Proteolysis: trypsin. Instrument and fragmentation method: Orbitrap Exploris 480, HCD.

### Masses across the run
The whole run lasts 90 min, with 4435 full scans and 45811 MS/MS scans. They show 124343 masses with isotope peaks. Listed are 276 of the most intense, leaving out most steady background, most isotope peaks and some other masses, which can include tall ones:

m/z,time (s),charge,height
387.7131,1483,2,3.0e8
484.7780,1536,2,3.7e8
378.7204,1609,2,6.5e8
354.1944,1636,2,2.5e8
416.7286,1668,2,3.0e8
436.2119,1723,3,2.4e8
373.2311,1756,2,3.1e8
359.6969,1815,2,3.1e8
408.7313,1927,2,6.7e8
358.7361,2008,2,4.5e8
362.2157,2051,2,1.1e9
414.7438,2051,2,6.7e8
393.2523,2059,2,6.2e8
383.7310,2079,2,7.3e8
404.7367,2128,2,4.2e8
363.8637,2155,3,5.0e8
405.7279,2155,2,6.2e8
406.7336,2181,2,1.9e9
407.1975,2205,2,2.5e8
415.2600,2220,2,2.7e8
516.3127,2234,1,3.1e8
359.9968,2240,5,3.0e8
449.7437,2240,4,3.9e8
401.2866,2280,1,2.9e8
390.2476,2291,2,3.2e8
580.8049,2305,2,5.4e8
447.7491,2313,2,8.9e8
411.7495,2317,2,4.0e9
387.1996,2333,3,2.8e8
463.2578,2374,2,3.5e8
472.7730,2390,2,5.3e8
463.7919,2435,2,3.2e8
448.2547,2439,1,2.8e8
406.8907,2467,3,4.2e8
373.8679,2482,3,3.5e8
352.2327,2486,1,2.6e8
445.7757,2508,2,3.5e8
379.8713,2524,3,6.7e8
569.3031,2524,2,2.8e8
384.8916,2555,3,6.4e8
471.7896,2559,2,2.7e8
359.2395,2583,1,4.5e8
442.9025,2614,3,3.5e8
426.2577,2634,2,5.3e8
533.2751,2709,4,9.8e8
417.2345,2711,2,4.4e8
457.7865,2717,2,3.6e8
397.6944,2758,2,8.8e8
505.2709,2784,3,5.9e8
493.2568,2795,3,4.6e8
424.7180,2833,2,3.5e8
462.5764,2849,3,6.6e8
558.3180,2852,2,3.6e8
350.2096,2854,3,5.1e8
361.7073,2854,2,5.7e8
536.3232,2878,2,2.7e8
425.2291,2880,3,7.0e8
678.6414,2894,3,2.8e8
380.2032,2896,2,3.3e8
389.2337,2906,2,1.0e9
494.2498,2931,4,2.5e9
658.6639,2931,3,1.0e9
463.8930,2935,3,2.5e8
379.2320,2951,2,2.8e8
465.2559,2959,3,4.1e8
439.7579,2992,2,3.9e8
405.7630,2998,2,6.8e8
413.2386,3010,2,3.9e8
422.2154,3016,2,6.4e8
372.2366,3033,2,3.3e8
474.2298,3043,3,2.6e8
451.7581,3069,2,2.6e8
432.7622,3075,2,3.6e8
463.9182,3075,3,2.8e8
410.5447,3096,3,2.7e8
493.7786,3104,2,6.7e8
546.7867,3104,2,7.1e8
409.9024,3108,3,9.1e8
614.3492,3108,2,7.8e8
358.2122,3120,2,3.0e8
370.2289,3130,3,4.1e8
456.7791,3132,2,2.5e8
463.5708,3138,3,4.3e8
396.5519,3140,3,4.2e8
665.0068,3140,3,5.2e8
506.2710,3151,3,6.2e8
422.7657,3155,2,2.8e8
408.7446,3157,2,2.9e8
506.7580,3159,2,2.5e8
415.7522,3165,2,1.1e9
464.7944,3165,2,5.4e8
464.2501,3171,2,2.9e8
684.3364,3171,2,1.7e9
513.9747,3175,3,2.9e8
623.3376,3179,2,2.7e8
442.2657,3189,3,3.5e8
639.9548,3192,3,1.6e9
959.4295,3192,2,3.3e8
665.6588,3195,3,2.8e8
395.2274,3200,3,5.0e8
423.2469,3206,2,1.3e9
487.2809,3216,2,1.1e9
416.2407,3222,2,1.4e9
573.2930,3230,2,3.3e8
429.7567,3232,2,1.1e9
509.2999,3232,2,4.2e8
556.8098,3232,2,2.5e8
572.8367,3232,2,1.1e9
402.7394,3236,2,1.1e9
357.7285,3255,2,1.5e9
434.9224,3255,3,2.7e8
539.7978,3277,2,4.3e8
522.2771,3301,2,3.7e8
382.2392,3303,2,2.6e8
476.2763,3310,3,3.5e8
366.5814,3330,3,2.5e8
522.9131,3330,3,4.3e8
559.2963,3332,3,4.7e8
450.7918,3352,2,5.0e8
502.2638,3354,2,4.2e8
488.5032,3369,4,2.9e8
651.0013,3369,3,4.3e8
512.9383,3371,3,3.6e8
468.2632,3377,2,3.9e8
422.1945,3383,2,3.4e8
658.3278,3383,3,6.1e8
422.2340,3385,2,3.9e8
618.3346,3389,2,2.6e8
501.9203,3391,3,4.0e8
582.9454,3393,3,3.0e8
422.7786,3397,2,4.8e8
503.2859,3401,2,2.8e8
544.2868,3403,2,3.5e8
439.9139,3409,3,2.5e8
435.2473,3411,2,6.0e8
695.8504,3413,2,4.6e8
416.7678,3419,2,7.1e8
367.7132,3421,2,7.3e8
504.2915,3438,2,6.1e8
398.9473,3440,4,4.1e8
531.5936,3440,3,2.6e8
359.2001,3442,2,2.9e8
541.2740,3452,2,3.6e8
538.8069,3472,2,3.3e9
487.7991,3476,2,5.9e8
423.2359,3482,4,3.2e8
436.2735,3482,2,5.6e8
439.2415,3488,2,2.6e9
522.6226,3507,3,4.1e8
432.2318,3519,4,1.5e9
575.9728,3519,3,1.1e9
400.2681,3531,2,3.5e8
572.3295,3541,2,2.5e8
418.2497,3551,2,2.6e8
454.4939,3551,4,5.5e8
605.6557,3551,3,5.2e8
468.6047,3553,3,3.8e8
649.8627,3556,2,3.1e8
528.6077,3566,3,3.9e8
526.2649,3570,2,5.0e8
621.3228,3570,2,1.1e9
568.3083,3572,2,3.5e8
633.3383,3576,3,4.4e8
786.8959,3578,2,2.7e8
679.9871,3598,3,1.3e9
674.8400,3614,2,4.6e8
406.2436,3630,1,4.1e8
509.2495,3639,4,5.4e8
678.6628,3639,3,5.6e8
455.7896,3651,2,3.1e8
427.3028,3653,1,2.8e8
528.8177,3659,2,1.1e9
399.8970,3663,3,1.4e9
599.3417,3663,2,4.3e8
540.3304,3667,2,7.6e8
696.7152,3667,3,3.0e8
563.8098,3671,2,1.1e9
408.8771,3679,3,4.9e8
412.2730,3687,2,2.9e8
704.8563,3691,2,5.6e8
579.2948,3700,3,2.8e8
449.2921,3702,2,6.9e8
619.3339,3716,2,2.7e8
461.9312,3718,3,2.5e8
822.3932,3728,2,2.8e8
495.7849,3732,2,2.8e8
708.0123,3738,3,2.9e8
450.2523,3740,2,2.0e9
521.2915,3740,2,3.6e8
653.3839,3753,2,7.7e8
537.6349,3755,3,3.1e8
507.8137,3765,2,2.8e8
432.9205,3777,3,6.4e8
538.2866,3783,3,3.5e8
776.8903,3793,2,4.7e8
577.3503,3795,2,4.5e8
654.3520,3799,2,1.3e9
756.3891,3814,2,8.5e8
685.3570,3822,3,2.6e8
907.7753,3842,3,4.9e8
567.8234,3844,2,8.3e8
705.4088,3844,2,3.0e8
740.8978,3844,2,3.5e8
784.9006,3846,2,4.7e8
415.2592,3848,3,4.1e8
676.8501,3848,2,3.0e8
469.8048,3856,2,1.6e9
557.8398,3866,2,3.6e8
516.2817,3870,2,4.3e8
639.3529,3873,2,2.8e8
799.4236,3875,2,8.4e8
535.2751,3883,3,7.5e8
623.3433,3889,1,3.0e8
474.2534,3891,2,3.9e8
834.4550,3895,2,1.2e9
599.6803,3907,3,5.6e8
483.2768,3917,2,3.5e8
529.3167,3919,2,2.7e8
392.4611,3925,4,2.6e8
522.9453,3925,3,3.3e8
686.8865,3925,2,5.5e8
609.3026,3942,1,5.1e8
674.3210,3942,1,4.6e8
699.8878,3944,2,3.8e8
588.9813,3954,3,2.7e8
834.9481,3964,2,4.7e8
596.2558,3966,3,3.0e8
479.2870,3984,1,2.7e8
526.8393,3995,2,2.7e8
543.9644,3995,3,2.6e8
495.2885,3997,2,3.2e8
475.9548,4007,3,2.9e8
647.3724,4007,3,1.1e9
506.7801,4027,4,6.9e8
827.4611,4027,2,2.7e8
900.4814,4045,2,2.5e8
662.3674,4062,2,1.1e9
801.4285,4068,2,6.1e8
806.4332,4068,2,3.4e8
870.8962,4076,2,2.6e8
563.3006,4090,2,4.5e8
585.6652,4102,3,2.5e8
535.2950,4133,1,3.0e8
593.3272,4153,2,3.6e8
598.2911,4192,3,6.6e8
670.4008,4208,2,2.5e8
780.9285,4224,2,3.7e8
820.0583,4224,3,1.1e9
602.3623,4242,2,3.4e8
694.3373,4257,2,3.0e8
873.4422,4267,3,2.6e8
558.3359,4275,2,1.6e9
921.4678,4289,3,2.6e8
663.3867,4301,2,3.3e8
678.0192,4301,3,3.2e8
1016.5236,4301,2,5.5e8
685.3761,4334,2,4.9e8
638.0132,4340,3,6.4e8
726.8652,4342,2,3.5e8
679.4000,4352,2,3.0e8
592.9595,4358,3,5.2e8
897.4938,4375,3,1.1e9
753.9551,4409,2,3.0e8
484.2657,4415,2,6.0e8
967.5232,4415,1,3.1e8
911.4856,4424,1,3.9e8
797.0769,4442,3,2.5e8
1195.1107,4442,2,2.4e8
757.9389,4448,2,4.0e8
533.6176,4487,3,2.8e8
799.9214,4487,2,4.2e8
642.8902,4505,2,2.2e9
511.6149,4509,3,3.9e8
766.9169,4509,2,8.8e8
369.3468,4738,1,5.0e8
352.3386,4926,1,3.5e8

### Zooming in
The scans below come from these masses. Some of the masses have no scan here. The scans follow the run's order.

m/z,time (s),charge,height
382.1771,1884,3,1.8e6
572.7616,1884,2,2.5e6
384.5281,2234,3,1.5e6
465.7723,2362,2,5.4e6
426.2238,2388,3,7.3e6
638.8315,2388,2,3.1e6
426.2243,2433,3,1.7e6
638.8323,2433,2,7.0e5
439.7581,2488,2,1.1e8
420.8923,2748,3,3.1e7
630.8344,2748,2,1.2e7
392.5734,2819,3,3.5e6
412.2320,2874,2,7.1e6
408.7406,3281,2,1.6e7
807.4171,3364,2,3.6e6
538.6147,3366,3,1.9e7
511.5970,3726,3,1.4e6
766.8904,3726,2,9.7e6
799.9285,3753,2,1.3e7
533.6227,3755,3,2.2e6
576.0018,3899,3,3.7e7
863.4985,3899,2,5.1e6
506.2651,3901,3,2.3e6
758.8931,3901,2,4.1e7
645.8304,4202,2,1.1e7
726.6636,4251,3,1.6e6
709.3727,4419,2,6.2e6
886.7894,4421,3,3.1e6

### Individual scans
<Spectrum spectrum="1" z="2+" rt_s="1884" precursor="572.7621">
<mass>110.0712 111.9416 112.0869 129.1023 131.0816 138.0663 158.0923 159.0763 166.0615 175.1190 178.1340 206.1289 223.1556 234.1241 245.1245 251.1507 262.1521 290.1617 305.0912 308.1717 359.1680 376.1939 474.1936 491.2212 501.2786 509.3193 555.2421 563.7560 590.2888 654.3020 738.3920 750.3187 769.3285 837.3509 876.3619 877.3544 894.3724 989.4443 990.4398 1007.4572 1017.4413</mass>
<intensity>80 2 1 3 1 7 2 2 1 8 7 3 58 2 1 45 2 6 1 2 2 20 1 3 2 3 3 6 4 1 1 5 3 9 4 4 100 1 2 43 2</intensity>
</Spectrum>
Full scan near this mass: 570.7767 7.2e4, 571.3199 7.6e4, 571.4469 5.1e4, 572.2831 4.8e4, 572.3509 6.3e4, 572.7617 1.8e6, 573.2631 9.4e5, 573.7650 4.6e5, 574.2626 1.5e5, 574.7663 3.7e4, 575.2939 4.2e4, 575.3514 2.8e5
Interpreted peaks:
y1 +R	175.1190
y2 +S	262.1521
y3 +N	376.1939
y4 +D	491.2212
y5 +V	590.2888
y6 +C(cam)	750.3187
y7 +S	837.3509
y8 +G	894.3724
y9 +L	1007.4572
b2 +HL	251.1507
b3 +G	308.1717
b6 +SC(cam)V	654.3020
b7 +D	769.3285
y1-NH3	158.0923
y2-NH3	245.1245
y3-NH3	359.1680
y4-NH3	474.1936
y8-H2O	876.3619
y8-NH3	877.3544
y9-H2O	989.4443
y9-NH3	990.4398
b3-H2O	290.1617
a2	223.1556
prec-H2O++	563.7560
internal GSC(cam)	305.0912
immonium H	110.0712
immonium R-NH3	112.0869
Likeliest peptide: HLGSC(cam)VDNSR (confident)

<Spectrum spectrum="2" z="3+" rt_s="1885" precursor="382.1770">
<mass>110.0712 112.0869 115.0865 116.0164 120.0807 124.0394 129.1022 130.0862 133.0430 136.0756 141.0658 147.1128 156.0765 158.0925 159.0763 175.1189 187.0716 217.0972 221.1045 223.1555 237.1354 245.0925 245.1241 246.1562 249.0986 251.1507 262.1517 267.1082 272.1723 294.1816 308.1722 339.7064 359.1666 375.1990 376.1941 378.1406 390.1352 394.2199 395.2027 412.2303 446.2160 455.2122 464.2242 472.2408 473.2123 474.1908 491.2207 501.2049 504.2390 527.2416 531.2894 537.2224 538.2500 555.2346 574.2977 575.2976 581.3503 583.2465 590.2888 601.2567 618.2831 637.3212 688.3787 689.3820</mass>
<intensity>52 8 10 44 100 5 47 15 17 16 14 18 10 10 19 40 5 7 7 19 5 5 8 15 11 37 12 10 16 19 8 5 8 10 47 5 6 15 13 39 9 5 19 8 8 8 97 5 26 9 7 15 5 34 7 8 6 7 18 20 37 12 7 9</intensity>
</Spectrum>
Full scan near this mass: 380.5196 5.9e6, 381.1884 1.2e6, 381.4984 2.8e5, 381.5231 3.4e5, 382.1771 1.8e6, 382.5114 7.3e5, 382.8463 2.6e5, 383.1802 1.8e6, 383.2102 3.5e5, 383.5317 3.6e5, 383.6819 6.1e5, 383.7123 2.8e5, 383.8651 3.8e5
The same neutral mass as scan 1, at another charge and at about the same time. The peaks in common include scan 1's b2, b3, y1, y2, y3, y4 and y5.
Interpreted peaks:
y1 +R	175.1189
y2 +S	262.1517
y3 +N	376.1941
y4 +D	491.2207
y5 +V	590.2888
b2 +HL	251.1507
b3 +G	308.1722
b4 +S	395.2027
b5 +C(cam)	555.2346
y1-NH3	158.0925
y2-NH3	245.1241
y3-NH3	359.1666
y4-H2O	473.2123
y4-NH3	474.1908
b5-H2O	537.2224
a2	223.1555
a5	527.2416
immonium H	110.0712
immonium R-NH3	112.0869
immonium C(cam)	133.0430
Likeliest peptide: HLGSC(cam)VDNSR (confident)

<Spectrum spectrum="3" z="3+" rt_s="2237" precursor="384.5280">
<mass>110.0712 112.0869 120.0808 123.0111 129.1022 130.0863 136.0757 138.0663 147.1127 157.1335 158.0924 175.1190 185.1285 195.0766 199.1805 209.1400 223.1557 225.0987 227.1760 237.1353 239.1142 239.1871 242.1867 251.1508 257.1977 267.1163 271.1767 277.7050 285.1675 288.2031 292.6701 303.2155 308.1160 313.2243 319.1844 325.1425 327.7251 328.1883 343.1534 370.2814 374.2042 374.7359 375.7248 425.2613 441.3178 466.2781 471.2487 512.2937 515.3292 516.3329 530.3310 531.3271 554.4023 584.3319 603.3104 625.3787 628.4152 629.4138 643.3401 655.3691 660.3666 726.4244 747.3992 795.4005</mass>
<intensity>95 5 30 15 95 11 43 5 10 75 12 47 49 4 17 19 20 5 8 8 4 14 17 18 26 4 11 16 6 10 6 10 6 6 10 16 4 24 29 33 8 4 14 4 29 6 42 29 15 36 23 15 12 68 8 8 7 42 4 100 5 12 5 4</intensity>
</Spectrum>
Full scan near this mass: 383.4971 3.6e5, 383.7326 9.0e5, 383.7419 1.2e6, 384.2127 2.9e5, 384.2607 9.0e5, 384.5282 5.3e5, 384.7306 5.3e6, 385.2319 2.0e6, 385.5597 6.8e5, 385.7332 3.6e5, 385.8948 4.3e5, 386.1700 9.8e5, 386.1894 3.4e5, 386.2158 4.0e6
Interpreted peaks:
y1 +R	175.1190
y2 +K	303.2155
y4 +VE	531.3271
y5 +E	660.3666
y6 +S	747.3992
y6++	374.2042
y1-NH3	158.0924
y5-NH3	643.3401
immonium R-NH3	112.0869
immonium F	120.0808
Likeliest peptide: QEFSEVEKR (fairly confident)

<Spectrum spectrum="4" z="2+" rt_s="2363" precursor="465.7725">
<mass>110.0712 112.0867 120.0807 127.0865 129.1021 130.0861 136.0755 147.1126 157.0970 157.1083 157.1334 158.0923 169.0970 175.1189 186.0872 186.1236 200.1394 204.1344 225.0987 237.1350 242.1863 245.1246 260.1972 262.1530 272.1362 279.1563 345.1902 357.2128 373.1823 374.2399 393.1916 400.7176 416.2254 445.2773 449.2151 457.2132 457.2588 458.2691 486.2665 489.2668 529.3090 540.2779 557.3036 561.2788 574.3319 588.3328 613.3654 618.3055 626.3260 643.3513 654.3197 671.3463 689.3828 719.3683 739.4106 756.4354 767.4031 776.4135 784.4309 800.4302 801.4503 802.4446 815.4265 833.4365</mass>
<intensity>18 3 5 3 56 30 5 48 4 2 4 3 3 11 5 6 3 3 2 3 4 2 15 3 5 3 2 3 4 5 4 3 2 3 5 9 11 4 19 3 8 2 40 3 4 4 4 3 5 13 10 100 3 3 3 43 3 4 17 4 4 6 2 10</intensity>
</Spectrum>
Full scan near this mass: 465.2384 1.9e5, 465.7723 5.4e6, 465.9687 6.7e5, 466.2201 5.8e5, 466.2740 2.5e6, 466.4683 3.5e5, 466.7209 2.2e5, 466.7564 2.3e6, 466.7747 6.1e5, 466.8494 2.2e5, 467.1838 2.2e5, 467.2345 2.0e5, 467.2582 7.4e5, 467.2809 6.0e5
Interpreted peaks:
y1 +K	147.1126
y2 +L	260.1972
y3 +N	374.2399
y4 +A	445.2773
b2 +RD	272.1362
b3 +T	373.1823
b4 +L	486.2665
b5 +A	557.3036
b5++	279.1563
b6 +N	671.3463
b7 +L	784.4309
y1-H2O	129.1021
y1-NH3	130.0861
y2-H2O	242.1863
y3-NH3	357.2128
b5-NH3	540.2779
b6-NH3	654.3197
b7-NH3	767.4031
a3	345.1902
a4	458.2691
a5	529.3090
a6	643.3513
a7	756.4354
prec-NH3++	457.2588
internal AN-CO	158.0923
internal AN	186.0872
immonium R-NH3	112.0867
Likeliest peptide: RDTLANLK (confident)

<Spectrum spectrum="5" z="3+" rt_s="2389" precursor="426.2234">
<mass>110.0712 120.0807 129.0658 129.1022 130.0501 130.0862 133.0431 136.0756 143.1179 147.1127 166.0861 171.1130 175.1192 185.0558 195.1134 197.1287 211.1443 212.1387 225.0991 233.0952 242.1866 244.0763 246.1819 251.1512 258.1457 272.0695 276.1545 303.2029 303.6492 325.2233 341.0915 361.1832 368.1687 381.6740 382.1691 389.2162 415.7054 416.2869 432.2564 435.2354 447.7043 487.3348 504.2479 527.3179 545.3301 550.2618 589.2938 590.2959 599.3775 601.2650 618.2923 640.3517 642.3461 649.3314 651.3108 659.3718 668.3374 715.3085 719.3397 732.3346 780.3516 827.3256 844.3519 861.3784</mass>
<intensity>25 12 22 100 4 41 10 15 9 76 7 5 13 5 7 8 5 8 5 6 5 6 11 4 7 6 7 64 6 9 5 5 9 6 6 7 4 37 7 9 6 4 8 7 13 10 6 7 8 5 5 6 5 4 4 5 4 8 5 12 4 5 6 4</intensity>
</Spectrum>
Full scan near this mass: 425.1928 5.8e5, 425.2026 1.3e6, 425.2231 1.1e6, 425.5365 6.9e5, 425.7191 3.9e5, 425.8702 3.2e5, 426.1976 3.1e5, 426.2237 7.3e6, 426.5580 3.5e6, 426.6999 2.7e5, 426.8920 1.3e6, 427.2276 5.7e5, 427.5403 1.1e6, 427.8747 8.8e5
Interpreted peaks:
y1 +K	147.1127
y2 +V	246.1819
y3 +G	303.2029
y4 +L	416.2869
y5 +E	545.3301
y6 +N	659.3718
b2 +KL	242.1866
b3++ +M(ox)	195.1134
b4 +D	504.2479
b5 +N	618.2923
b6 +N	732.3346
b7 +E	861.3784
y1-H2O	129.1022
y1-NH3	130.0862
y5-H2O	527.3179
y6-NH3	642.3461
b3-CH4SO	325.2233
b5-NH3	601.2650
b6-CH4SO	668.3374
b6-NH3	715.3085
b7-NH3	844.3519
a5	590.2959
internal LG-CO	143.1179
internal LG	171.1130
Likeliest peptide: KLM(ox)DNNELGVK (confident)

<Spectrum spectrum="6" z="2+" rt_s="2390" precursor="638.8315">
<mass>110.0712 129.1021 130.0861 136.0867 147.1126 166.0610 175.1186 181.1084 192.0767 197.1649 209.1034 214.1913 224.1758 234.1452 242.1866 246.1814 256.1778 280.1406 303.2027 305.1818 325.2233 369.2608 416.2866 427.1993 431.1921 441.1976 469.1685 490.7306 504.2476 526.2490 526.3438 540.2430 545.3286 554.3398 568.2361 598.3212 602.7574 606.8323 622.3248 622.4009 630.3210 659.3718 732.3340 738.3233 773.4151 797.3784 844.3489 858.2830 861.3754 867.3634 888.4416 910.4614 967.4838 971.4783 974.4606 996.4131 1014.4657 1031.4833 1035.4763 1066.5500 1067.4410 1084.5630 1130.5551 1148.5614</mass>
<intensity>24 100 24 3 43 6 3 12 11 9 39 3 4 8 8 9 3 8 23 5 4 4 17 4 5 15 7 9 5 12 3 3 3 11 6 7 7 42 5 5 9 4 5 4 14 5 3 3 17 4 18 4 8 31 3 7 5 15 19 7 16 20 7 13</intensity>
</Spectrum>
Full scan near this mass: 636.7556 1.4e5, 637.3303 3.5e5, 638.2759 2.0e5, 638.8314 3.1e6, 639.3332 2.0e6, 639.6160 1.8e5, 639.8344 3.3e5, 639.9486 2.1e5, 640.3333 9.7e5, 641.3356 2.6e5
Same neutral mass as scan 5, in a different charge state and at about the same time. Recurring here: that scan's b6, b7, y1, y2, y3, y4, y5 and y6.
Interpreted peaks:
y1 +K	147.1126
y2 +V	246.1814
y3 +G	303.2027
y4 +L	416.2866
y5 +E	545.3286
y6 +N	659.3718
y7 +N	773.4151
y8 +D	888.4416
y9 +M(ox)	1035.4763
y10 +L	1148.5614
b2 +KL	242.1866
b4 +M(ox)D	504.2476
b6 +NN	732.3340
b7 +E	861.3754
b7++	431.1921
b8 +L	974.4606
b9 +G	1031.4833
b10 +V	1130.5551
y1-H2O	129.1021
y1-NH3	130.0861
y9-CH4SO	971.4783
y10-CH4SO	1084.5630
b2-H2O	224.1758
b3-CH4SO	325.2233
b7-CH4SO	797.3784
b7-NH3	844.3489
b8-CH4SO	910.4614
b9-CH4SO	967.4838
b10-CH4SO	1066.5500
a2	214.1913
prec-CH4SO++	606.8323
prec-NH3++	630.3210
Likeliest peptide: KLM(ox)DNNELGVK (confident)

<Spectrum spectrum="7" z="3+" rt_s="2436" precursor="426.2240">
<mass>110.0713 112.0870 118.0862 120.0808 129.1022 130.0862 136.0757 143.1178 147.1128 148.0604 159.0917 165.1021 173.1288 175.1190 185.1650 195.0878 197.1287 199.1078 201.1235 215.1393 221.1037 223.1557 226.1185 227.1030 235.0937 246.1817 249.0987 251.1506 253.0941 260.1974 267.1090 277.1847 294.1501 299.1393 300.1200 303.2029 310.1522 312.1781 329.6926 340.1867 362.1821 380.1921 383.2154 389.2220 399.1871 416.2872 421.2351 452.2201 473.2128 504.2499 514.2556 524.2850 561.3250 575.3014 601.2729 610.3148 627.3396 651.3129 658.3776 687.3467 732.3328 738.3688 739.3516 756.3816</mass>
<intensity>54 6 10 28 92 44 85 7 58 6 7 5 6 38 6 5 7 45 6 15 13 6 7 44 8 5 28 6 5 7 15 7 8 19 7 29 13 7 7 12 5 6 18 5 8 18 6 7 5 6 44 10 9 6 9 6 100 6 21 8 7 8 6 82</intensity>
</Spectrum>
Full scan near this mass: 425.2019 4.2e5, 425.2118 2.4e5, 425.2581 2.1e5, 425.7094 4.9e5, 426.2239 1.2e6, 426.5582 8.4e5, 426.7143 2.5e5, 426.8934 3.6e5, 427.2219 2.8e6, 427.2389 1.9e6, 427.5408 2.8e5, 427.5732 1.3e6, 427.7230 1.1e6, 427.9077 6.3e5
The same neutral mass as scan 6, in a different charge state. Shared peaks include that scan's b4, b6, y1, y2, y3 and y4.
Interpreted peaks:
y1 +K	147.1128
y2 +V	246.1817
y3 +G	303.2029
y4 +L	416.2872
b3 +KLM(ox)	389.2220
b4 +D	504.2499
b6 +NN	732.3328
y1-H2O	129.1022
y1-NH3	130.0862
y7-NH3	756.3816
Likeliest peptide: KLM(ox)DNNELGVK (confident)

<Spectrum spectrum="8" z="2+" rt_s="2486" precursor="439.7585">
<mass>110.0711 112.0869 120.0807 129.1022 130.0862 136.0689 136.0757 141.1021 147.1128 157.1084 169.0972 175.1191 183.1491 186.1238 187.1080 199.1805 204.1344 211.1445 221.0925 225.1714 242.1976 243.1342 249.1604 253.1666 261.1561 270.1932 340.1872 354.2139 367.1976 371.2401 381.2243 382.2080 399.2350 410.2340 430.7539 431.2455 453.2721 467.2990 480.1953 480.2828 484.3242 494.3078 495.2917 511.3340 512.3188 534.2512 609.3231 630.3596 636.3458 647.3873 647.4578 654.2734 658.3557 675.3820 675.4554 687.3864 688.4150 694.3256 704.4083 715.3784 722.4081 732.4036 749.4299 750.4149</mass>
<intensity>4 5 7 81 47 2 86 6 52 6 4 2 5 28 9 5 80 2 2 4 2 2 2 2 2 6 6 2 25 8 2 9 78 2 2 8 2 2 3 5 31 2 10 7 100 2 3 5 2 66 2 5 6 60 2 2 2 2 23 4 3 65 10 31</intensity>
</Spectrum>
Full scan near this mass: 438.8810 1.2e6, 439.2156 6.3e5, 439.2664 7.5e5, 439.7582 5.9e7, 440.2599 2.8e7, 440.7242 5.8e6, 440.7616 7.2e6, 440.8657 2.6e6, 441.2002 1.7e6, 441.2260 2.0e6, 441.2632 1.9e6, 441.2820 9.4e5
Interpreted peaks:
y1 +K	147.1128
y2 +G	204.1344
y3 +Y	367.1976
y4 +I	480.2828
y5 +E	609.3231
y6 +I	722.4081
b2 +RI	270.1932
b3 +E	399.2350
b4 +I	512.3188
b5 +Y	675.3820
b6 +G	732.4036
y1-H2O	129.1022
y1-NH3	130.0862
y2-H2O	186.1238
y2-NH3	187.1080
b2-NH3	253.1666
b3-H2O	381.2243
b3-NH3	382.2080
b4-H2O	494.3078
b4-NH3	495.2917
b5-NH3	658.3557
b6-NH3	715.3784
a2	242.1976
a3	371.2401
a4	484.3242
a5	647.3873
a6	704.4083
prec-H2O++	430.7539
prec-NH3++	431.2455
internal YG	221.0925
internal IE	243.1342
immonium R-NH3	112.0869
immonium Y	136.0757
Likeliest peptide: RIEIYGK (confident)

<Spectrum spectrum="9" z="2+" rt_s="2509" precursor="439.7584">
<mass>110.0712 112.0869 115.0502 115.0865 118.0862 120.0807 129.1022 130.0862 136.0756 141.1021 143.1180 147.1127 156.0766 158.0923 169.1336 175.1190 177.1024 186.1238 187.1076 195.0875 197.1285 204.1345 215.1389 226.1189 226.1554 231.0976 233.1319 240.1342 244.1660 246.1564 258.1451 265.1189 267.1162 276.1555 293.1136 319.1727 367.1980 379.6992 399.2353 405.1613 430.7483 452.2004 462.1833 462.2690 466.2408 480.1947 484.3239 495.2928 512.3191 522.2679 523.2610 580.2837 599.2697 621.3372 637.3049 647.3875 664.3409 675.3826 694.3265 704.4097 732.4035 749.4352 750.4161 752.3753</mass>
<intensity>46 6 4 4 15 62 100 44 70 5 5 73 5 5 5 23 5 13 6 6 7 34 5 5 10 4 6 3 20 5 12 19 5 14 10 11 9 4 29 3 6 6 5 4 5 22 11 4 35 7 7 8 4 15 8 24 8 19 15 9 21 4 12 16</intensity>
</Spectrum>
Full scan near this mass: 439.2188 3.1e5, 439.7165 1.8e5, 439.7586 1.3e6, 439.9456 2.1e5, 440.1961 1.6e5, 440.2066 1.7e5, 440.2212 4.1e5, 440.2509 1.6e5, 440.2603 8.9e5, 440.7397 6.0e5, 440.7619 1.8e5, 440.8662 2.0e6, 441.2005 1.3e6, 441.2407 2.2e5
The same precursor as scan 8 and at about the same time. The peaks in common include that scan's b3, b4, b5, b6, y1, y2 and y3.
Interpreted peaks:
y1 +K	147.1127
y2 +G	204.1345
y3 +Y	367.1980
b3 +RIE	399.2353
b4 +I	512.3191
b5 +Y	675.3826
b6 +G	732.4035
y1-H2O	129.1022
y1-NH3	130.0862
y2-H2O	186.1238
y2-NH3	187.1076
y4-H2O	462.2690
b4-NH3	495.2928
a4	484.3239
a5	647.3875
a6	704.4097
prec-H2O++	430.7483
immonium R-NH3	112.0869
immonium Y	136.0756
Likeliest peptide: RIEIYGK (fairly confident)

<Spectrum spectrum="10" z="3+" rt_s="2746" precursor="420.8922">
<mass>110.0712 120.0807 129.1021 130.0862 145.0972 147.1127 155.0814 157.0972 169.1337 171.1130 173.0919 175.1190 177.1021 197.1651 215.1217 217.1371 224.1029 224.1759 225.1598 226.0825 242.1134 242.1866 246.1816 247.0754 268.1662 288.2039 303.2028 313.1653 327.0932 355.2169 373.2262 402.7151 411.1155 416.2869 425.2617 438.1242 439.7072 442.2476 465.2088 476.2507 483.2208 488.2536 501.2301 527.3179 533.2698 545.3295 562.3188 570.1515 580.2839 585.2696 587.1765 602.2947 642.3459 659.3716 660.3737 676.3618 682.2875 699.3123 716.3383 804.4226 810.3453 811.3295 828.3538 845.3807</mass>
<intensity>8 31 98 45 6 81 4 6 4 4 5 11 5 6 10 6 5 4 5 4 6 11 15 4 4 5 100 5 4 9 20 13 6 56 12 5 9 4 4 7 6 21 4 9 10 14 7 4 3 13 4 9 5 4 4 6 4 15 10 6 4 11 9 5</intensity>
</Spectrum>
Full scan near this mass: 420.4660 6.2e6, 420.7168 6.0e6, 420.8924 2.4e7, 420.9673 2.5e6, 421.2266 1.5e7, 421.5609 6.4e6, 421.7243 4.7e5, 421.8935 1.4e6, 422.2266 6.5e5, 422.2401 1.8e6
Against scan 5, this peptide measures about 15.99 Da lighter. Shared peaks include that scan's b2, y1, y2, y3, y4, y5 and y6. Moved by the same mass: scan 5's b4 to 488.2536, b5 to 602.2947, b6 to 716.3383, b7 to 845.3807.
Interpreted peaks:
y1 +K	147.1127
y2 +V	246.1816
y3 +G	303.2028
y4 +L	416.2869
y5 +E	545.3295
y6 +N	659.3716
b2 +KL	242.1866
b3 +M	373.2262
b4 +D	488.2536
b5 +N	602.2947
b6 +N	716.3383
b7 +E	845.3807
y1-H2O	129.1021
y1-NH3	130.0862
y5-H2O	527.3179
y6-NH3	642.3459
b2-H2O	224.1759
b2-NH3	225.1598
b3-H2O	355.2169
b5-NH3	585.2696
b6-NH3	699.3123
b7-NH3	828.3538
internal GV	157.0972
internal LG	171.1130
internal MD	247.0754
Likeliest peptide: KLMDNNELGVK (confident)

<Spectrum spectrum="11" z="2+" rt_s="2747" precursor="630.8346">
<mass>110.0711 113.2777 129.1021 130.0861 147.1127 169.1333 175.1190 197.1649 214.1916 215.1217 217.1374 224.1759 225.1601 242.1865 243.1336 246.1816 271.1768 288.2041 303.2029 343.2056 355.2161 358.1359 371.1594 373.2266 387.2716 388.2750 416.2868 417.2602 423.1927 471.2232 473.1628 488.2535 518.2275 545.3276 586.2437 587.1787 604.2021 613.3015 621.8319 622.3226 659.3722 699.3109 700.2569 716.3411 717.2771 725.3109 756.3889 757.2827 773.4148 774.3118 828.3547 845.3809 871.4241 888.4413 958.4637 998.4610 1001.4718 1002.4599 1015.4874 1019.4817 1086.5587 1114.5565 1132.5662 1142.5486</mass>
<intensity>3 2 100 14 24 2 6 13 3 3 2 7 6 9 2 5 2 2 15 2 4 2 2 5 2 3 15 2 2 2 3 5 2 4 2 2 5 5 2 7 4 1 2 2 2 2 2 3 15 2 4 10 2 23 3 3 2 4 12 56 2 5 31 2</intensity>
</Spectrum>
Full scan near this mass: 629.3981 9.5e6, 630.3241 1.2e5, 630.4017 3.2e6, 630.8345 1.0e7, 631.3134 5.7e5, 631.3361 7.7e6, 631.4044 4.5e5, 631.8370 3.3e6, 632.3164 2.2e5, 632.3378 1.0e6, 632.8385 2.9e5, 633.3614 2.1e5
The same neutral mass as scan 10, in a different charge state and at about the same time. The peaks in common include that scan's b6, b7, y1, y2, y3, y4, y5 and y6.
Interpreted peaks:
y1 +K	147.1127
y2 +V	246.1816
y3 +G	303.2029
y4 +L	416.2868
y5 +E	545.3276
y6 +N	659.3722
y7 +N	773.4148
y8 +D	888.4413
y9 +M	1019.4817
y10 +L	1132.5662
b2 +KL	242.1865
b3 +M	373.2266
b4 +D	488.2535
b6 +NN	716.3411
b7 +E	845.3809
b7++	423.1927
b8 +L	958.4637
b9 +G	1015.4874
b10 +V	1114.5565
y1-H2O	129.1021
y1-NH3	130.0861
y7-NH3	756.3889
y9-H2O	1001.4718
y9-NH3	1002.4599
b2-H2O	224.1759
b2-NH3	225.1601
b3-H2O	355.2161
b4-NH3	471.2232
b6-NH3	699.3109
b7-NH3	828.3547
b9-NH3	998.4610
a2	214.1916
a10	1086.5587
prec-H2O++	621.8319
prec-NH3++	622.3226
internal EL	243.1336
internal NNE	358.1359
internal DNNE	473.1628
Likeliest peptide: KLMDNNELGVK (confident)

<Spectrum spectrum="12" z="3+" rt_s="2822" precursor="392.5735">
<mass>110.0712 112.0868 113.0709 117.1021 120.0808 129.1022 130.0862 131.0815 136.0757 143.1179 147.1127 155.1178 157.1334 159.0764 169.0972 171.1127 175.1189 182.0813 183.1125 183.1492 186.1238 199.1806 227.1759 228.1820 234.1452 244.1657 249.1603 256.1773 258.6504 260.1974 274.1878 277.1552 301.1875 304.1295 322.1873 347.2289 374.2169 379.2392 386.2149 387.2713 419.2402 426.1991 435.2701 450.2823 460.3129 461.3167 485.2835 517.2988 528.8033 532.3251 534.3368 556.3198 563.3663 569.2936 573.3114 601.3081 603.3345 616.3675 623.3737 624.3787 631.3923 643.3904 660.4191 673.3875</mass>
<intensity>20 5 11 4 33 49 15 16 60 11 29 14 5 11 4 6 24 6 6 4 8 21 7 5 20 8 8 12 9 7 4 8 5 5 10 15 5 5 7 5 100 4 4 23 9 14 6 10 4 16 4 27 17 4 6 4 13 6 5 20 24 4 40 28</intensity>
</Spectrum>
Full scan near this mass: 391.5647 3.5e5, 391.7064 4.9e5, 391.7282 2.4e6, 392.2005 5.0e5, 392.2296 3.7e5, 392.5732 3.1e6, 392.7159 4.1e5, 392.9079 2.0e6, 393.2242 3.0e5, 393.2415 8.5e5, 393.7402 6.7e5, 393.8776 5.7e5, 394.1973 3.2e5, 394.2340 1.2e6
Interpreted peaks:
y1 +K	147.1127
y3 +FR	450.2823
y4 +I	563.3663
y5 +P	660.4191
y6++ +P	379.2392
b2 +RV	256.1773
b3 +Y	419.2402
b4++ +P	258.6504
y1-H2O	129.1022
y1-NH3	130.0862
y5-NH3	643.3904
b2-NH3++	120.0808
a2	228.1820
immonium R-NH3	112.0868
immonium Y	136.0757
Likeliest peptide: RVYPPIFRK (confident)

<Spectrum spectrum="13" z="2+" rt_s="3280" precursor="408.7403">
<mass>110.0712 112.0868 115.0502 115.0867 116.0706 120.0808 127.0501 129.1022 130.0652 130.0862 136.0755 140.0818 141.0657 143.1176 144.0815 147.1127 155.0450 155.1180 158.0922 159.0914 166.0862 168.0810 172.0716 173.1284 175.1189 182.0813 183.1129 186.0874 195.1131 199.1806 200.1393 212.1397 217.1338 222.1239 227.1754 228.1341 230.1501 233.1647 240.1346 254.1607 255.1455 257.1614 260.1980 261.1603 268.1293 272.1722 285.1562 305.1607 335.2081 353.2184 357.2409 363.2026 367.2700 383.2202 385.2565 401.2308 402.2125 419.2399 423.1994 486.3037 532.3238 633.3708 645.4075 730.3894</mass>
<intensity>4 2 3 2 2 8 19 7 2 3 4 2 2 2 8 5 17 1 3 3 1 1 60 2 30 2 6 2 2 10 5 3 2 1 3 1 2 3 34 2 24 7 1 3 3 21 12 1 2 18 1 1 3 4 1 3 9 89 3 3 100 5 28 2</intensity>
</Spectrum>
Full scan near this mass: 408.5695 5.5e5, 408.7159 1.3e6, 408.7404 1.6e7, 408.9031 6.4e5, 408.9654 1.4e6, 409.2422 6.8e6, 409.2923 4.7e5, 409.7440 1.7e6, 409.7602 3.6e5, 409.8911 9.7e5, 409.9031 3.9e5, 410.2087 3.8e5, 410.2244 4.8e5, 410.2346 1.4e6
Interpreted peaks:
y1 +R	175.1189
y2 +P	272.1722
y3 +F	419.2399
y4 +I	532.3238
y5 +I	645.4075
b2 +GN	172.0716
b3 +I	285.1562
y1-NH3	158.0922
y2-H2O	254.1607
y2-NH3	255.1455
y3-H2O	401.2308
y3-NH3	402.2125
b2-NH3	155.0450
b3-NH3	268.1293
a3	257.1614
internal II-CO	199.1806
internal NI-CO	200.1393
internal II	227.1754
internal NI	228.1341
internal IF-CO	233.1647
internal IF	261.1603
immonium R-NH3	112.0868
immonium F	120.0808
Likeliest peptide: GNIIFPR (leaning)

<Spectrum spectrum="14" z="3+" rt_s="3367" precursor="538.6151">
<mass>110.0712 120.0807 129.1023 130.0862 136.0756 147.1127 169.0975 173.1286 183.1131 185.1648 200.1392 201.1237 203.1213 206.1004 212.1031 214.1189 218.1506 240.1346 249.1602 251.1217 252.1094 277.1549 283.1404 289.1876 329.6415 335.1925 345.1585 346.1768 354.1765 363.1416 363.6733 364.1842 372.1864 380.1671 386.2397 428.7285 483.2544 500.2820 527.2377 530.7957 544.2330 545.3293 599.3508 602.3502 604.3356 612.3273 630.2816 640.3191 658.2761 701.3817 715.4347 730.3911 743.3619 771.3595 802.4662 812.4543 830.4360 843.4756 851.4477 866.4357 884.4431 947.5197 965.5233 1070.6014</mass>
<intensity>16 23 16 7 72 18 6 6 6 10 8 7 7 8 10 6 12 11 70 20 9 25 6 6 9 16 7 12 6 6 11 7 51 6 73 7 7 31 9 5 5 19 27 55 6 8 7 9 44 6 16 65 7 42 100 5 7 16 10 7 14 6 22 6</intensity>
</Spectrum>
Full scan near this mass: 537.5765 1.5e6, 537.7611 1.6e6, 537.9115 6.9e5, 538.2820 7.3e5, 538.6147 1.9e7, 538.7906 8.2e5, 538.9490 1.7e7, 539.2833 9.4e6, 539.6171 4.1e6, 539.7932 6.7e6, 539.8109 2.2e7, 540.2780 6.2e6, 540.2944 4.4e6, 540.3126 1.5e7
Interpreted peaks:
y1 +K	147.1127
y2 +A	218.1506
y3 +A	289.1876
y4 +P	386.2397
y5 +N	500.2820
y6 +V	599.3508
y7 +M	730.3911
y8 +I	843.4756
y10 +NI	1070.6014
y11++ +H	604.3356
b4	544.2330
b5 +N	658.2761
b5++	329.6415
b6 +I	771.3595
b7 +I	884.4431
y1-H2O	129.1023
y1-NH3	130.0862
y2-H2O	200.1392
y2-NH3	201.1237
y5-NH3	483.2544
b7-H2O	866.4357
a2	251.1217
a5	630.2816
a6	743.3619
internal PAA	240.1346
internal NPA	283.1404
internal MVN	345.1585
internal NPAA	354.1765
internal QHN	380.1671
internal FQHN	527.2377
immonium H	110.0712
immonium F	120.0807
Likeliest peptide: MFQHNIIMVNPAAK (confident)

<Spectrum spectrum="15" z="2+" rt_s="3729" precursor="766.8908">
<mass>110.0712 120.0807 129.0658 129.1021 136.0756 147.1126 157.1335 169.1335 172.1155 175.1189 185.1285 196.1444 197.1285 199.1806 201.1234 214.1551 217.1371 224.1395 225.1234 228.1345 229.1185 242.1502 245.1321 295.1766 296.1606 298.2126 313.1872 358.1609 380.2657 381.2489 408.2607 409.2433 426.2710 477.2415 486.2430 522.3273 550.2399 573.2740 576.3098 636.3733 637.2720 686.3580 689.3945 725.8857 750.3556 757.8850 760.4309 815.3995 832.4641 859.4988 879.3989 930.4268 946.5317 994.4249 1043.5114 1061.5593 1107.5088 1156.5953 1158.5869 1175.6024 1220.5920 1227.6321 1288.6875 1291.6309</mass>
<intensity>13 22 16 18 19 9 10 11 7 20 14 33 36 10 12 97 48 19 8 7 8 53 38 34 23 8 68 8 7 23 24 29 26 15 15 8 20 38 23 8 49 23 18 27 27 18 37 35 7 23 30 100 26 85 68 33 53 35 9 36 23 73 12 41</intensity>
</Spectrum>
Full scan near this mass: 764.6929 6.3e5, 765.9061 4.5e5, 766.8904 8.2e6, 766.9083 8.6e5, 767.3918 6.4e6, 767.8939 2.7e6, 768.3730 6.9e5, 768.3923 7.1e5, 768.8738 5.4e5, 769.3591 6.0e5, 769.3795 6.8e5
Interpreted peaks:
y1 +R	175.1189
y5	550.2399
y6 +S	637.2720
y7 +I	750.3556
y8 +E	879.3989
y9 +D	994.4249
y10 +I	1107.5088
y11 +L	1220.5920
y12 +A	1291.6309
b2 +QI	242.1502
b3 +A	313.1872
b4 +L	426.2710
y5-CH4SO	486.2430
y6-CH4SO	573.2740
y7-CH4SO	686.3580
y8-CH4SO	815.3995
y9-CH4SO	930.4268
y10-CH4SO	1043.5114
y11-CH4SO	1156.5953
y12-CH4SO	1227.6321
b2-H2O	224.1395
b2-NH3	225.1234
b3-H2O	295.1766
b3-NH3	296.1606
b4-H2O	408.2607
b4-NH3	409.2433
b5-NH3	522.3273
b6-H2O	636.3733
a2	214.1551
prec-H2O++	757.8850
internal IA-CO	157.1335
internal IA	185.1285
internal IS	201.1234
internal ID	229.1185
internal IAL	298.2126
internal IDE	358.1609
Likeliest peptide: QIALIDEISGGNM(ox)R (confident)

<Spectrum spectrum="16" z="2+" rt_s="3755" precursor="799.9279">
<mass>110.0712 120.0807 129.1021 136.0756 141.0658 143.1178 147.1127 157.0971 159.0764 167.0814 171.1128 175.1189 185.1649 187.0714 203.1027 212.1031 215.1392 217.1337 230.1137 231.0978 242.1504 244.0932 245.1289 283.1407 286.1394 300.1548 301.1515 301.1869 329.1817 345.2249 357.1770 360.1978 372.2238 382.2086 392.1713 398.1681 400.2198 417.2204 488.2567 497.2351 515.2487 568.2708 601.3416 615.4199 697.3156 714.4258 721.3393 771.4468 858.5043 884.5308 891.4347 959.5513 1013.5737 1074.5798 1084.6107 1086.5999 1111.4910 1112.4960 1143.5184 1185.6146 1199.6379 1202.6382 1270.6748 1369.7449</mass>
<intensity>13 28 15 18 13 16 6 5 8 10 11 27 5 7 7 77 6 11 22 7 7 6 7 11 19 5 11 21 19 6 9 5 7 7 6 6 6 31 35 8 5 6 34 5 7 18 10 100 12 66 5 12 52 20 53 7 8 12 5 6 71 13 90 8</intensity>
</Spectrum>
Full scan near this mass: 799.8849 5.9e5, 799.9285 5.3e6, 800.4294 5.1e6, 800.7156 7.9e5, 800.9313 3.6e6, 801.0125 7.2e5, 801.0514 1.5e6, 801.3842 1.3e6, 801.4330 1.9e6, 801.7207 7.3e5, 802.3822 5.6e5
Interpreted peaks:
y1 +R	175.1189
y3 +GQ	360.1978
y4 +G	417.2204
y5 +A	488.2567
y6 +L	601.3416
y7 +L	714.4258
y8 +G	771.4468
y9 +L	884.5308
y10 +E	1013.5737
y11 +A	1084.6107
y12 +D	1199.6379
y13 +A	1270.6748
y14 +V	1369.7449
b2 +GT	159.0764
b3 +A	230.1137
b4 +V	329.1817
b5 +A	400.2198
b6 +D	515.2487
b2-H2O	141.0658
b3-H2O	212.1031
b5-H2O	382.2086
b6-H2O	497.2351
b7-H2O	568.2708
b8-H2O	697.3156
a4	301.1869
a5	372.2238
internal AV-CO	143.1178
internal AV	171.1128
internal AD	187.0714
internal AVA	242.1504
internal VAD	286.1394
internal ELG	300.1548
internal AVAD	357.1770
Likeliest peptide: GTAVADAELGLLAGGQR (confident)

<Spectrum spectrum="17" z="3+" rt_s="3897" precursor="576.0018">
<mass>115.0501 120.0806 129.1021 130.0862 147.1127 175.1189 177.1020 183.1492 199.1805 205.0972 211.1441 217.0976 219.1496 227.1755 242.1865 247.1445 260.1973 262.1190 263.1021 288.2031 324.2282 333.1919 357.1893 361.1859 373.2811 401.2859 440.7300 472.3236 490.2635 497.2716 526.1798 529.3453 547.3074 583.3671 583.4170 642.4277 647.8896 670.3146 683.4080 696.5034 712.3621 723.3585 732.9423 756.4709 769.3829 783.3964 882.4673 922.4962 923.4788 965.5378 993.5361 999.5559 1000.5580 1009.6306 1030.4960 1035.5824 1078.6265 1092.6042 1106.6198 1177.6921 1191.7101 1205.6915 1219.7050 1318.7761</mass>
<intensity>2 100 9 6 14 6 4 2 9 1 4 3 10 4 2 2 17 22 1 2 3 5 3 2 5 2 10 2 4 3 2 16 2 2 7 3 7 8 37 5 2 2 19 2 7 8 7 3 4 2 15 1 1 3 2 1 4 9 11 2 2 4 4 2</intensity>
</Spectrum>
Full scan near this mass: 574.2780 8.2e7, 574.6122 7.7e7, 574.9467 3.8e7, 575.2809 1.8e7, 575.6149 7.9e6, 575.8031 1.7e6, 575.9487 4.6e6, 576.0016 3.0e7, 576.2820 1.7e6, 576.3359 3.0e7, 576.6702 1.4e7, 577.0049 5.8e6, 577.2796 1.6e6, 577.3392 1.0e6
Interpreted peaks:
y1 +K	147.1127
y2 +L	260.1973
y3 +I	373.2811
y5 +PL	583.4170
y6 +I	696.5034
y9 +PTD	1009.6306
y10++ +R	583.3671
y11++ +E	647.8896
y12++ +A	683.4080
y13++ +V	732.9423
b2 +GG	115.0501
b3 +F	262.1190
b4 +V	361.1859
b10	1030.4960
y1-H2O	129.1021
y1-NH3	130.0862
y2-H2O	242.1865
a4	333.1919
internal GF-CO	177.1020
internal IP-CO	183.1492
internal LI-CO	199.1805
internal GF	205.0972
internal IP	211.1441
internal FV-CO	219.1496
internal LI	227.1755
internal FV	247.1445
internal IPL	324.2282
internal AER	357.1893
immonium F	120.0806
Likeliest peptide: GGFVAERPTDIPLILK (confident)

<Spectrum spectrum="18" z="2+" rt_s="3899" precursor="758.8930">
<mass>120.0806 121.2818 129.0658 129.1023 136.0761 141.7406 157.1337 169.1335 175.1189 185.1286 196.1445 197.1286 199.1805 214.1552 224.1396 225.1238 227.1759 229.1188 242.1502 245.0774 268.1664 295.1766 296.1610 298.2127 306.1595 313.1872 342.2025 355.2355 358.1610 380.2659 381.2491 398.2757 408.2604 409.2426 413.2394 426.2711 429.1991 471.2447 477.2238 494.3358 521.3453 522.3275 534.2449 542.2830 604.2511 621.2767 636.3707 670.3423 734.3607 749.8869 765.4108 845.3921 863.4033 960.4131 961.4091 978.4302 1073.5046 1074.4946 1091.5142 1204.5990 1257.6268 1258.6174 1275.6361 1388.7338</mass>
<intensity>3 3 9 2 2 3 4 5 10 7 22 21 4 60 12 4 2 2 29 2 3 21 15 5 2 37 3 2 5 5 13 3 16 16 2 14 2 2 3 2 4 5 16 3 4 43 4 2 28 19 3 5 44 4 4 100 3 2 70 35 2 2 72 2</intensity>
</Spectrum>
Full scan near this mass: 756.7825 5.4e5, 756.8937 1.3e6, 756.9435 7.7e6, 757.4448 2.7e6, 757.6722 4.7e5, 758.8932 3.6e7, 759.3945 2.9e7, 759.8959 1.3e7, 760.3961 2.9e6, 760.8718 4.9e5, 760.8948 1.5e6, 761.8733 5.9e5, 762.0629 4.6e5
Compared with scan 15, the neutral mass is about 16.00 Da lighter. Shared peaks include scan 15's b2, b3, b4 and y1. Shifted by that mass: scan 15's y5 to 534.2449, y6 to 621.2767, y7 to 734.3607, y8 to 863.4033, y9 to 978.4302.
Interpreted peaks:
y1 +R	175.1189
y2 +M	306.1595
y4 +GN	477.2238
y5 +G	534.2449
y6 +S	621.2767
y7 +I	734.3607
y8 +E	863.4033
y9 +D	978.4302
y10 +I	1091.5142
y11 +L	1204.5990
y12 +A	1275.6361
b2 +QI	242.1502
b3 +A	313.1872
b4 +L	426.2711
y6-NH3	604.2511
y8-H2O	845.3921
y9-H2O	960.4131
y9-NH3	961.4091
y10-H2O	1073.5046
y10-NH3	1074.4946
y12-H2O	1257.6268
y12-NH3	1258.6174
b2-H2O	224.1396
b2-NH3	225.1238
b3-H2O	295.1766
b3-NH3	296.1610
b4-H2O	408.2604
b4-NH3	409.2426
b5-H2O	521.3453
b5-NH3	522.3275
b6-H2O	636.3707
b7-H2O	765.4108
a2	214.1552
a4	398.2757
prec-H2O++	749.8869
internal IA-CO	157.1337
internal IA	185.1286
internal LI-CO	199.1805
internal LI	227.1759
internal ID	229.1188
internal DE	245.0774
internal IAL	298.2127
internal LID	342.2025
internal IDE	358.1610
internal ALID	413.2394
internal LIDE	471.2447
Likeliest peptide: QIALIDEISGGNMR (confident)

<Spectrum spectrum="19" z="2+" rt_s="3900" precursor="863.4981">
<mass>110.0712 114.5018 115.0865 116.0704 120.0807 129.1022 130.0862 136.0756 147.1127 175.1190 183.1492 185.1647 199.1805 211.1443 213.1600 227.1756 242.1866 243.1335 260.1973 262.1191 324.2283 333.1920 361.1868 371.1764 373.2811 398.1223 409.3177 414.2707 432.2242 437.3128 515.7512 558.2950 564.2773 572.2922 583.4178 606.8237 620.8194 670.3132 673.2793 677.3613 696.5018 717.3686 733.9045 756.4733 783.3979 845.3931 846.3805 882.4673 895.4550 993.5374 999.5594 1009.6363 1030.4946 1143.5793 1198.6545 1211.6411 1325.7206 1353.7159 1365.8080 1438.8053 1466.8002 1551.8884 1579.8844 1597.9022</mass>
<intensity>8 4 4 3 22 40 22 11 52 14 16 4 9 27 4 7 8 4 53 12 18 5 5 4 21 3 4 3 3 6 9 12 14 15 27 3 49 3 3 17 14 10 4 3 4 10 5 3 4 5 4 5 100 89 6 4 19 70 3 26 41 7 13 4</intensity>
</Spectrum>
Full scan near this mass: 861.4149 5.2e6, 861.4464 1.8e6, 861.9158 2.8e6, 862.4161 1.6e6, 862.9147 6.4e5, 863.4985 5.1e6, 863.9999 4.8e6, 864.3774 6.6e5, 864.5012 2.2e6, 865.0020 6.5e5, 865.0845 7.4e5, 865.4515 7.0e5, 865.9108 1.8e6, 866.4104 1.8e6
Same neutral mass as scan 17, at another charge and at about the same time. Shared peaks include that scan's b4, b10, y1, y2, y3, y5, y6 and y9.
Interpreted peaks:
y1 +K	147.1127
y2 +L	260.1973
y3 +I	373.2811
y5 +PL	583.4178
y6 +I	696.5018
y9 +PTD	1009.6363
y12 +AER	1365.8080
b3 +GGF	262.1191
b4 +V	361.1868
b5 +A	432.2242
b7 +ER	717.3686
b10 +PTD	1030.4946
b10++	515.7512
b11 +I	1143.5793
b11++	572.2922
b12++ +P	620.8194
b13 +L	1353.7159
b13++	677.3613
b14 +I	1466.8002
b14++	733.9045
b15 +L	1579.8844
y1-H2O	129.1022
y1-NH3	130.0862
y2-H2O	242.1866
a4	333.1920
a13	1325.7206
a14	1438.8053
a15	1551.8884
internal IP-CO	183.1492
internal LI-CO	199.1805
internal IP	211.1443
internal LI	227.1756
internal IPL	324.2283
internal IPLI	437.3128
immonium F	120.0807
Likeliest peptide: GGFVAERPTDIPLILK (confident)

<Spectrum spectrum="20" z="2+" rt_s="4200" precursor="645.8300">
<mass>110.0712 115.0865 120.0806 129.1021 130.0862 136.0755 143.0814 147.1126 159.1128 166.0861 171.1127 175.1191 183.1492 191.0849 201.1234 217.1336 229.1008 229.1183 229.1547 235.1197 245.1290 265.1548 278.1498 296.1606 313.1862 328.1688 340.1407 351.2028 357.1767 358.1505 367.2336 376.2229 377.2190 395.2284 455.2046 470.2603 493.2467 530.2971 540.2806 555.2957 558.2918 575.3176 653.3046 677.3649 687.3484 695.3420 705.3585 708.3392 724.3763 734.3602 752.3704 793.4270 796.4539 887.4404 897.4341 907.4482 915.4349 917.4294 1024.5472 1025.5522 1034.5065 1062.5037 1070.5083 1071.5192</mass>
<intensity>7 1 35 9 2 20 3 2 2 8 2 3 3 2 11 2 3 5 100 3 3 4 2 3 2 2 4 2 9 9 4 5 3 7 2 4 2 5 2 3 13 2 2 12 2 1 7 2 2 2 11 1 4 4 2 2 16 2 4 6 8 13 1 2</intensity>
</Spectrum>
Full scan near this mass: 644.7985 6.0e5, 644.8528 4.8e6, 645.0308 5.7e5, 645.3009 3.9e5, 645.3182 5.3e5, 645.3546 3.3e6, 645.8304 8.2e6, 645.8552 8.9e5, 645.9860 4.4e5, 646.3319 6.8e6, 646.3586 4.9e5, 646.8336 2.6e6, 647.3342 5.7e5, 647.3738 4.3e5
Interpreted peaks:
y2 +PL	229.1547
y3 +F	376.2229
b3 +GYH	358.1505
b4 +P	455.2046
b6 +PT	653.3046
b7 +V	752.3704
b8 +Y	915.4349
b9 +F	1062.5037
b3-H2O	340.1407
b7-H2O	734.3602
a7	724.3763
a8	887.4404
a9	1034.5065
internal TV	201.1234
internal FP-CO	217.1336
internal HP	235.1197
internal FP	245.1290
internal PPT-H2O	278.1498
internal PPT	296.1606
internal PPTV	395.2284
internal PPTVY	558.2918
internal PPTVYF	705.3585
immonium H	110.0712
immonium F	120.0806
immonium Y	136.0755
Likeliest peptide: GYHPPTVYFPL (confident)

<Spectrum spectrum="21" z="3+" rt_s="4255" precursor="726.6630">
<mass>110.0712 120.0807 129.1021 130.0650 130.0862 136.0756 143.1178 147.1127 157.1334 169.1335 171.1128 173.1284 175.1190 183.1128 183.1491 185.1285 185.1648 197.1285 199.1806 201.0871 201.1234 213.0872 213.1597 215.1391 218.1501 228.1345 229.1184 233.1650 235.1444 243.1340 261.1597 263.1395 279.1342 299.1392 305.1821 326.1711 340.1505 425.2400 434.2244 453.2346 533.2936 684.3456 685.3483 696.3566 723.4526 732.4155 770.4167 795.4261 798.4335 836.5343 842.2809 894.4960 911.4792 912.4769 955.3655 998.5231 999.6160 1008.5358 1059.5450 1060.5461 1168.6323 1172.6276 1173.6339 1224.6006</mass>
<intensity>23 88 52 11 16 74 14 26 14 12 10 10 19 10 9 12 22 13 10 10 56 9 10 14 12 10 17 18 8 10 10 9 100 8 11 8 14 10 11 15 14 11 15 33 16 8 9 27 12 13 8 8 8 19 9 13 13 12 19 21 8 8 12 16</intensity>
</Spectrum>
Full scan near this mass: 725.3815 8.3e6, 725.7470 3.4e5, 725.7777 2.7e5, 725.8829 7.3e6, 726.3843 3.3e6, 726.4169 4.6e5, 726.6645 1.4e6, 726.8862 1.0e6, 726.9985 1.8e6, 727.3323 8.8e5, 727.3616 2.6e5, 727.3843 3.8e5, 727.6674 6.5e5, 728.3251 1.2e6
Interpreted peaks:
y1 +K	147.1127
y3 +TG	305.1821
y4 +E	434.2244
y5 +V	533.2936
y6 +Y	696.3566
y7 +V	795.4261
y8 +V	894.4960
b7	842.2809
b8 +I	955.3655
y1-H2O	129.1021
y1-NH3	130.0862
immonium Y	136.0756
Likeliest peptide: MGDYC(cam)TNIAEEVVYVETGK (confident)

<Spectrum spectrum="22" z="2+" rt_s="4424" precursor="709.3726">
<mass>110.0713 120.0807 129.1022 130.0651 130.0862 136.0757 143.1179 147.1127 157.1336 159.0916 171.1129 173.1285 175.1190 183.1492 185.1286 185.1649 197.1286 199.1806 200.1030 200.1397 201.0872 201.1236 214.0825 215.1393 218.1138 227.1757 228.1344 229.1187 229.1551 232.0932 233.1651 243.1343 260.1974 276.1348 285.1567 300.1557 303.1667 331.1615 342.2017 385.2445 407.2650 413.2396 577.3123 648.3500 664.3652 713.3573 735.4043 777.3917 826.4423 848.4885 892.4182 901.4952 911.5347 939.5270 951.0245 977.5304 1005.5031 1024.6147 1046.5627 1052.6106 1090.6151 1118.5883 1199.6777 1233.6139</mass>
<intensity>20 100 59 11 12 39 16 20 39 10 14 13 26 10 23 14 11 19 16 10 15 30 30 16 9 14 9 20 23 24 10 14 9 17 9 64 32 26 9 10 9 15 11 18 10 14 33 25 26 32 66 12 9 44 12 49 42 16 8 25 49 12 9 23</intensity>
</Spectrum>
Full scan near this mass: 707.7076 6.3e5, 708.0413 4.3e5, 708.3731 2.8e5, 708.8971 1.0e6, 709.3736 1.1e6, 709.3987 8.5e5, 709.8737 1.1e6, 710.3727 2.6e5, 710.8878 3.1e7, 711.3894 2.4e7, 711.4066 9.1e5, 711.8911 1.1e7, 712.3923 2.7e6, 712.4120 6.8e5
Interpreted peaks:
y1 +R	175.1190
y5	577.3123
y6 +A	648.3500
y7 +E	777.3917
y8 +D	892.4182
y9 +I	1005.5031
y10 +L	1118.5883
y11 +D	1233.6139
b2 +AI	185.1286
b3 +D	300.1557
b4 +L	413.2396
a2	157.1336
a4	385.2445
internal IDL	342.2017
Likeliest peptide: AIDLIDEAASMIR (confident)

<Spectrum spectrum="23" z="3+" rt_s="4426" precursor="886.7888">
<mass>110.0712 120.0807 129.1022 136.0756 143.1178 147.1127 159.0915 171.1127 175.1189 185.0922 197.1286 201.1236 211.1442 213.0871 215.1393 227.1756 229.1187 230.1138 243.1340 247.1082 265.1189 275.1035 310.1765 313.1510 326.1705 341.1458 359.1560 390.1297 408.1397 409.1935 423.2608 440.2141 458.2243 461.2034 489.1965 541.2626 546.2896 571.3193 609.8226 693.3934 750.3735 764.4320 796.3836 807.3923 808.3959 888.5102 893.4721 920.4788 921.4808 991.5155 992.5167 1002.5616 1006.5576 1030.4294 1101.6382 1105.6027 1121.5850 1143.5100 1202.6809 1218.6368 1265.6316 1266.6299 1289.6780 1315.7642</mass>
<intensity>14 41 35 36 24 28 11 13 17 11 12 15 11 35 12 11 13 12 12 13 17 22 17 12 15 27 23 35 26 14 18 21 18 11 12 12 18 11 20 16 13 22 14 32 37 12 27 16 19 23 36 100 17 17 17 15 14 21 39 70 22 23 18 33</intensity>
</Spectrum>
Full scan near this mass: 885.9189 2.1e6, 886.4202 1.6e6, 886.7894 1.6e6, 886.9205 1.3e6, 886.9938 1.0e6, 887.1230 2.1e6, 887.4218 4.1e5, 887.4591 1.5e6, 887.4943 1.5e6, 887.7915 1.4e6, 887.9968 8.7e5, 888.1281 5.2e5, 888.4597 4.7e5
Interpreted peaks:
y1 +K	147.1127
y2 +Y	310.1765
y3 +L	423.2608
y6 +GNV	693.3934
y7 +A	764.4320
y8 +E	893.4721
y9 +I	1006.5576
y10 +D	1121.5850
y11 +P	1218.6368
y11++	609.8226
y12 +A	1289.6780
b2 +GI	171.1127
b11	1030.4294
b12 +I	1143.5100
y1-H2O	129.1022
a2	143.1178
internal PDI	326.1705
immonium Y	136.0756
Likeliest peptide: GIDSEVAGDADILLAPDIEAGNVLYK (confident)

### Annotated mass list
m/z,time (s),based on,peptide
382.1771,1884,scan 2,HLGSC(cam)VDNSR
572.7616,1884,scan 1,HLGSC(cam)VDNSR
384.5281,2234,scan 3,QEFSEVEKR
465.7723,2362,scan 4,RDTLANLK
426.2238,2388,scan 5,KLM(ox)DNNELGVK
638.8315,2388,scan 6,KLM(ox)DNNELGVK
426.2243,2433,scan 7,KLM(ox)DNNELGVK
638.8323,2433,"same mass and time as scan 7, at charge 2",KLM(ox)DNNELGVK
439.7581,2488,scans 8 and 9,RIEIYGK
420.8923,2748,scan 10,KLMDNNELGVK
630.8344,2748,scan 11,KLMDNNELGVK
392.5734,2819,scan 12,RVYPPIFRK
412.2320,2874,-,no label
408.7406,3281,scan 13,GNIIFPR (uncertain)
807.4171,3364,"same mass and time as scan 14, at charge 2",MFQHNIIMVNPAAK
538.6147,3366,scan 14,MFQHNIIMVNPAAK
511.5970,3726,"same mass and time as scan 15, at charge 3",QIALIDEISGGNM(ox)R
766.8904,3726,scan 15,QIALIDEISGGNM(ox)R
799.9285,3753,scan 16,GTAVADAELGLLAGGQR
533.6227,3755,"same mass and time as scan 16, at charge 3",GTAVADAELGLLAGGQR
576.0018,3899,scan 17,GGFVAERPTDIPLILK
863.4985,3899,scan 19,GGFVAERPTDIPLILK
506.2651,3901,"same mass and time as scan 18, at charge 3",QIALIDEISGGNMR
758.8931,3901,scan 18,QIALIDEISGGNMR
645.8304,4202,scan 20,GYHPPTVYFPL
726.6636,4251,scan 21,MGDYC(cam)TNIAEEVVYVETGK
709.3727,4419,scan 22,AIDLIDEAASMIR
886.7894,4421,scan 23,GIDSEVAGDADILLAPDIEAGNVLYK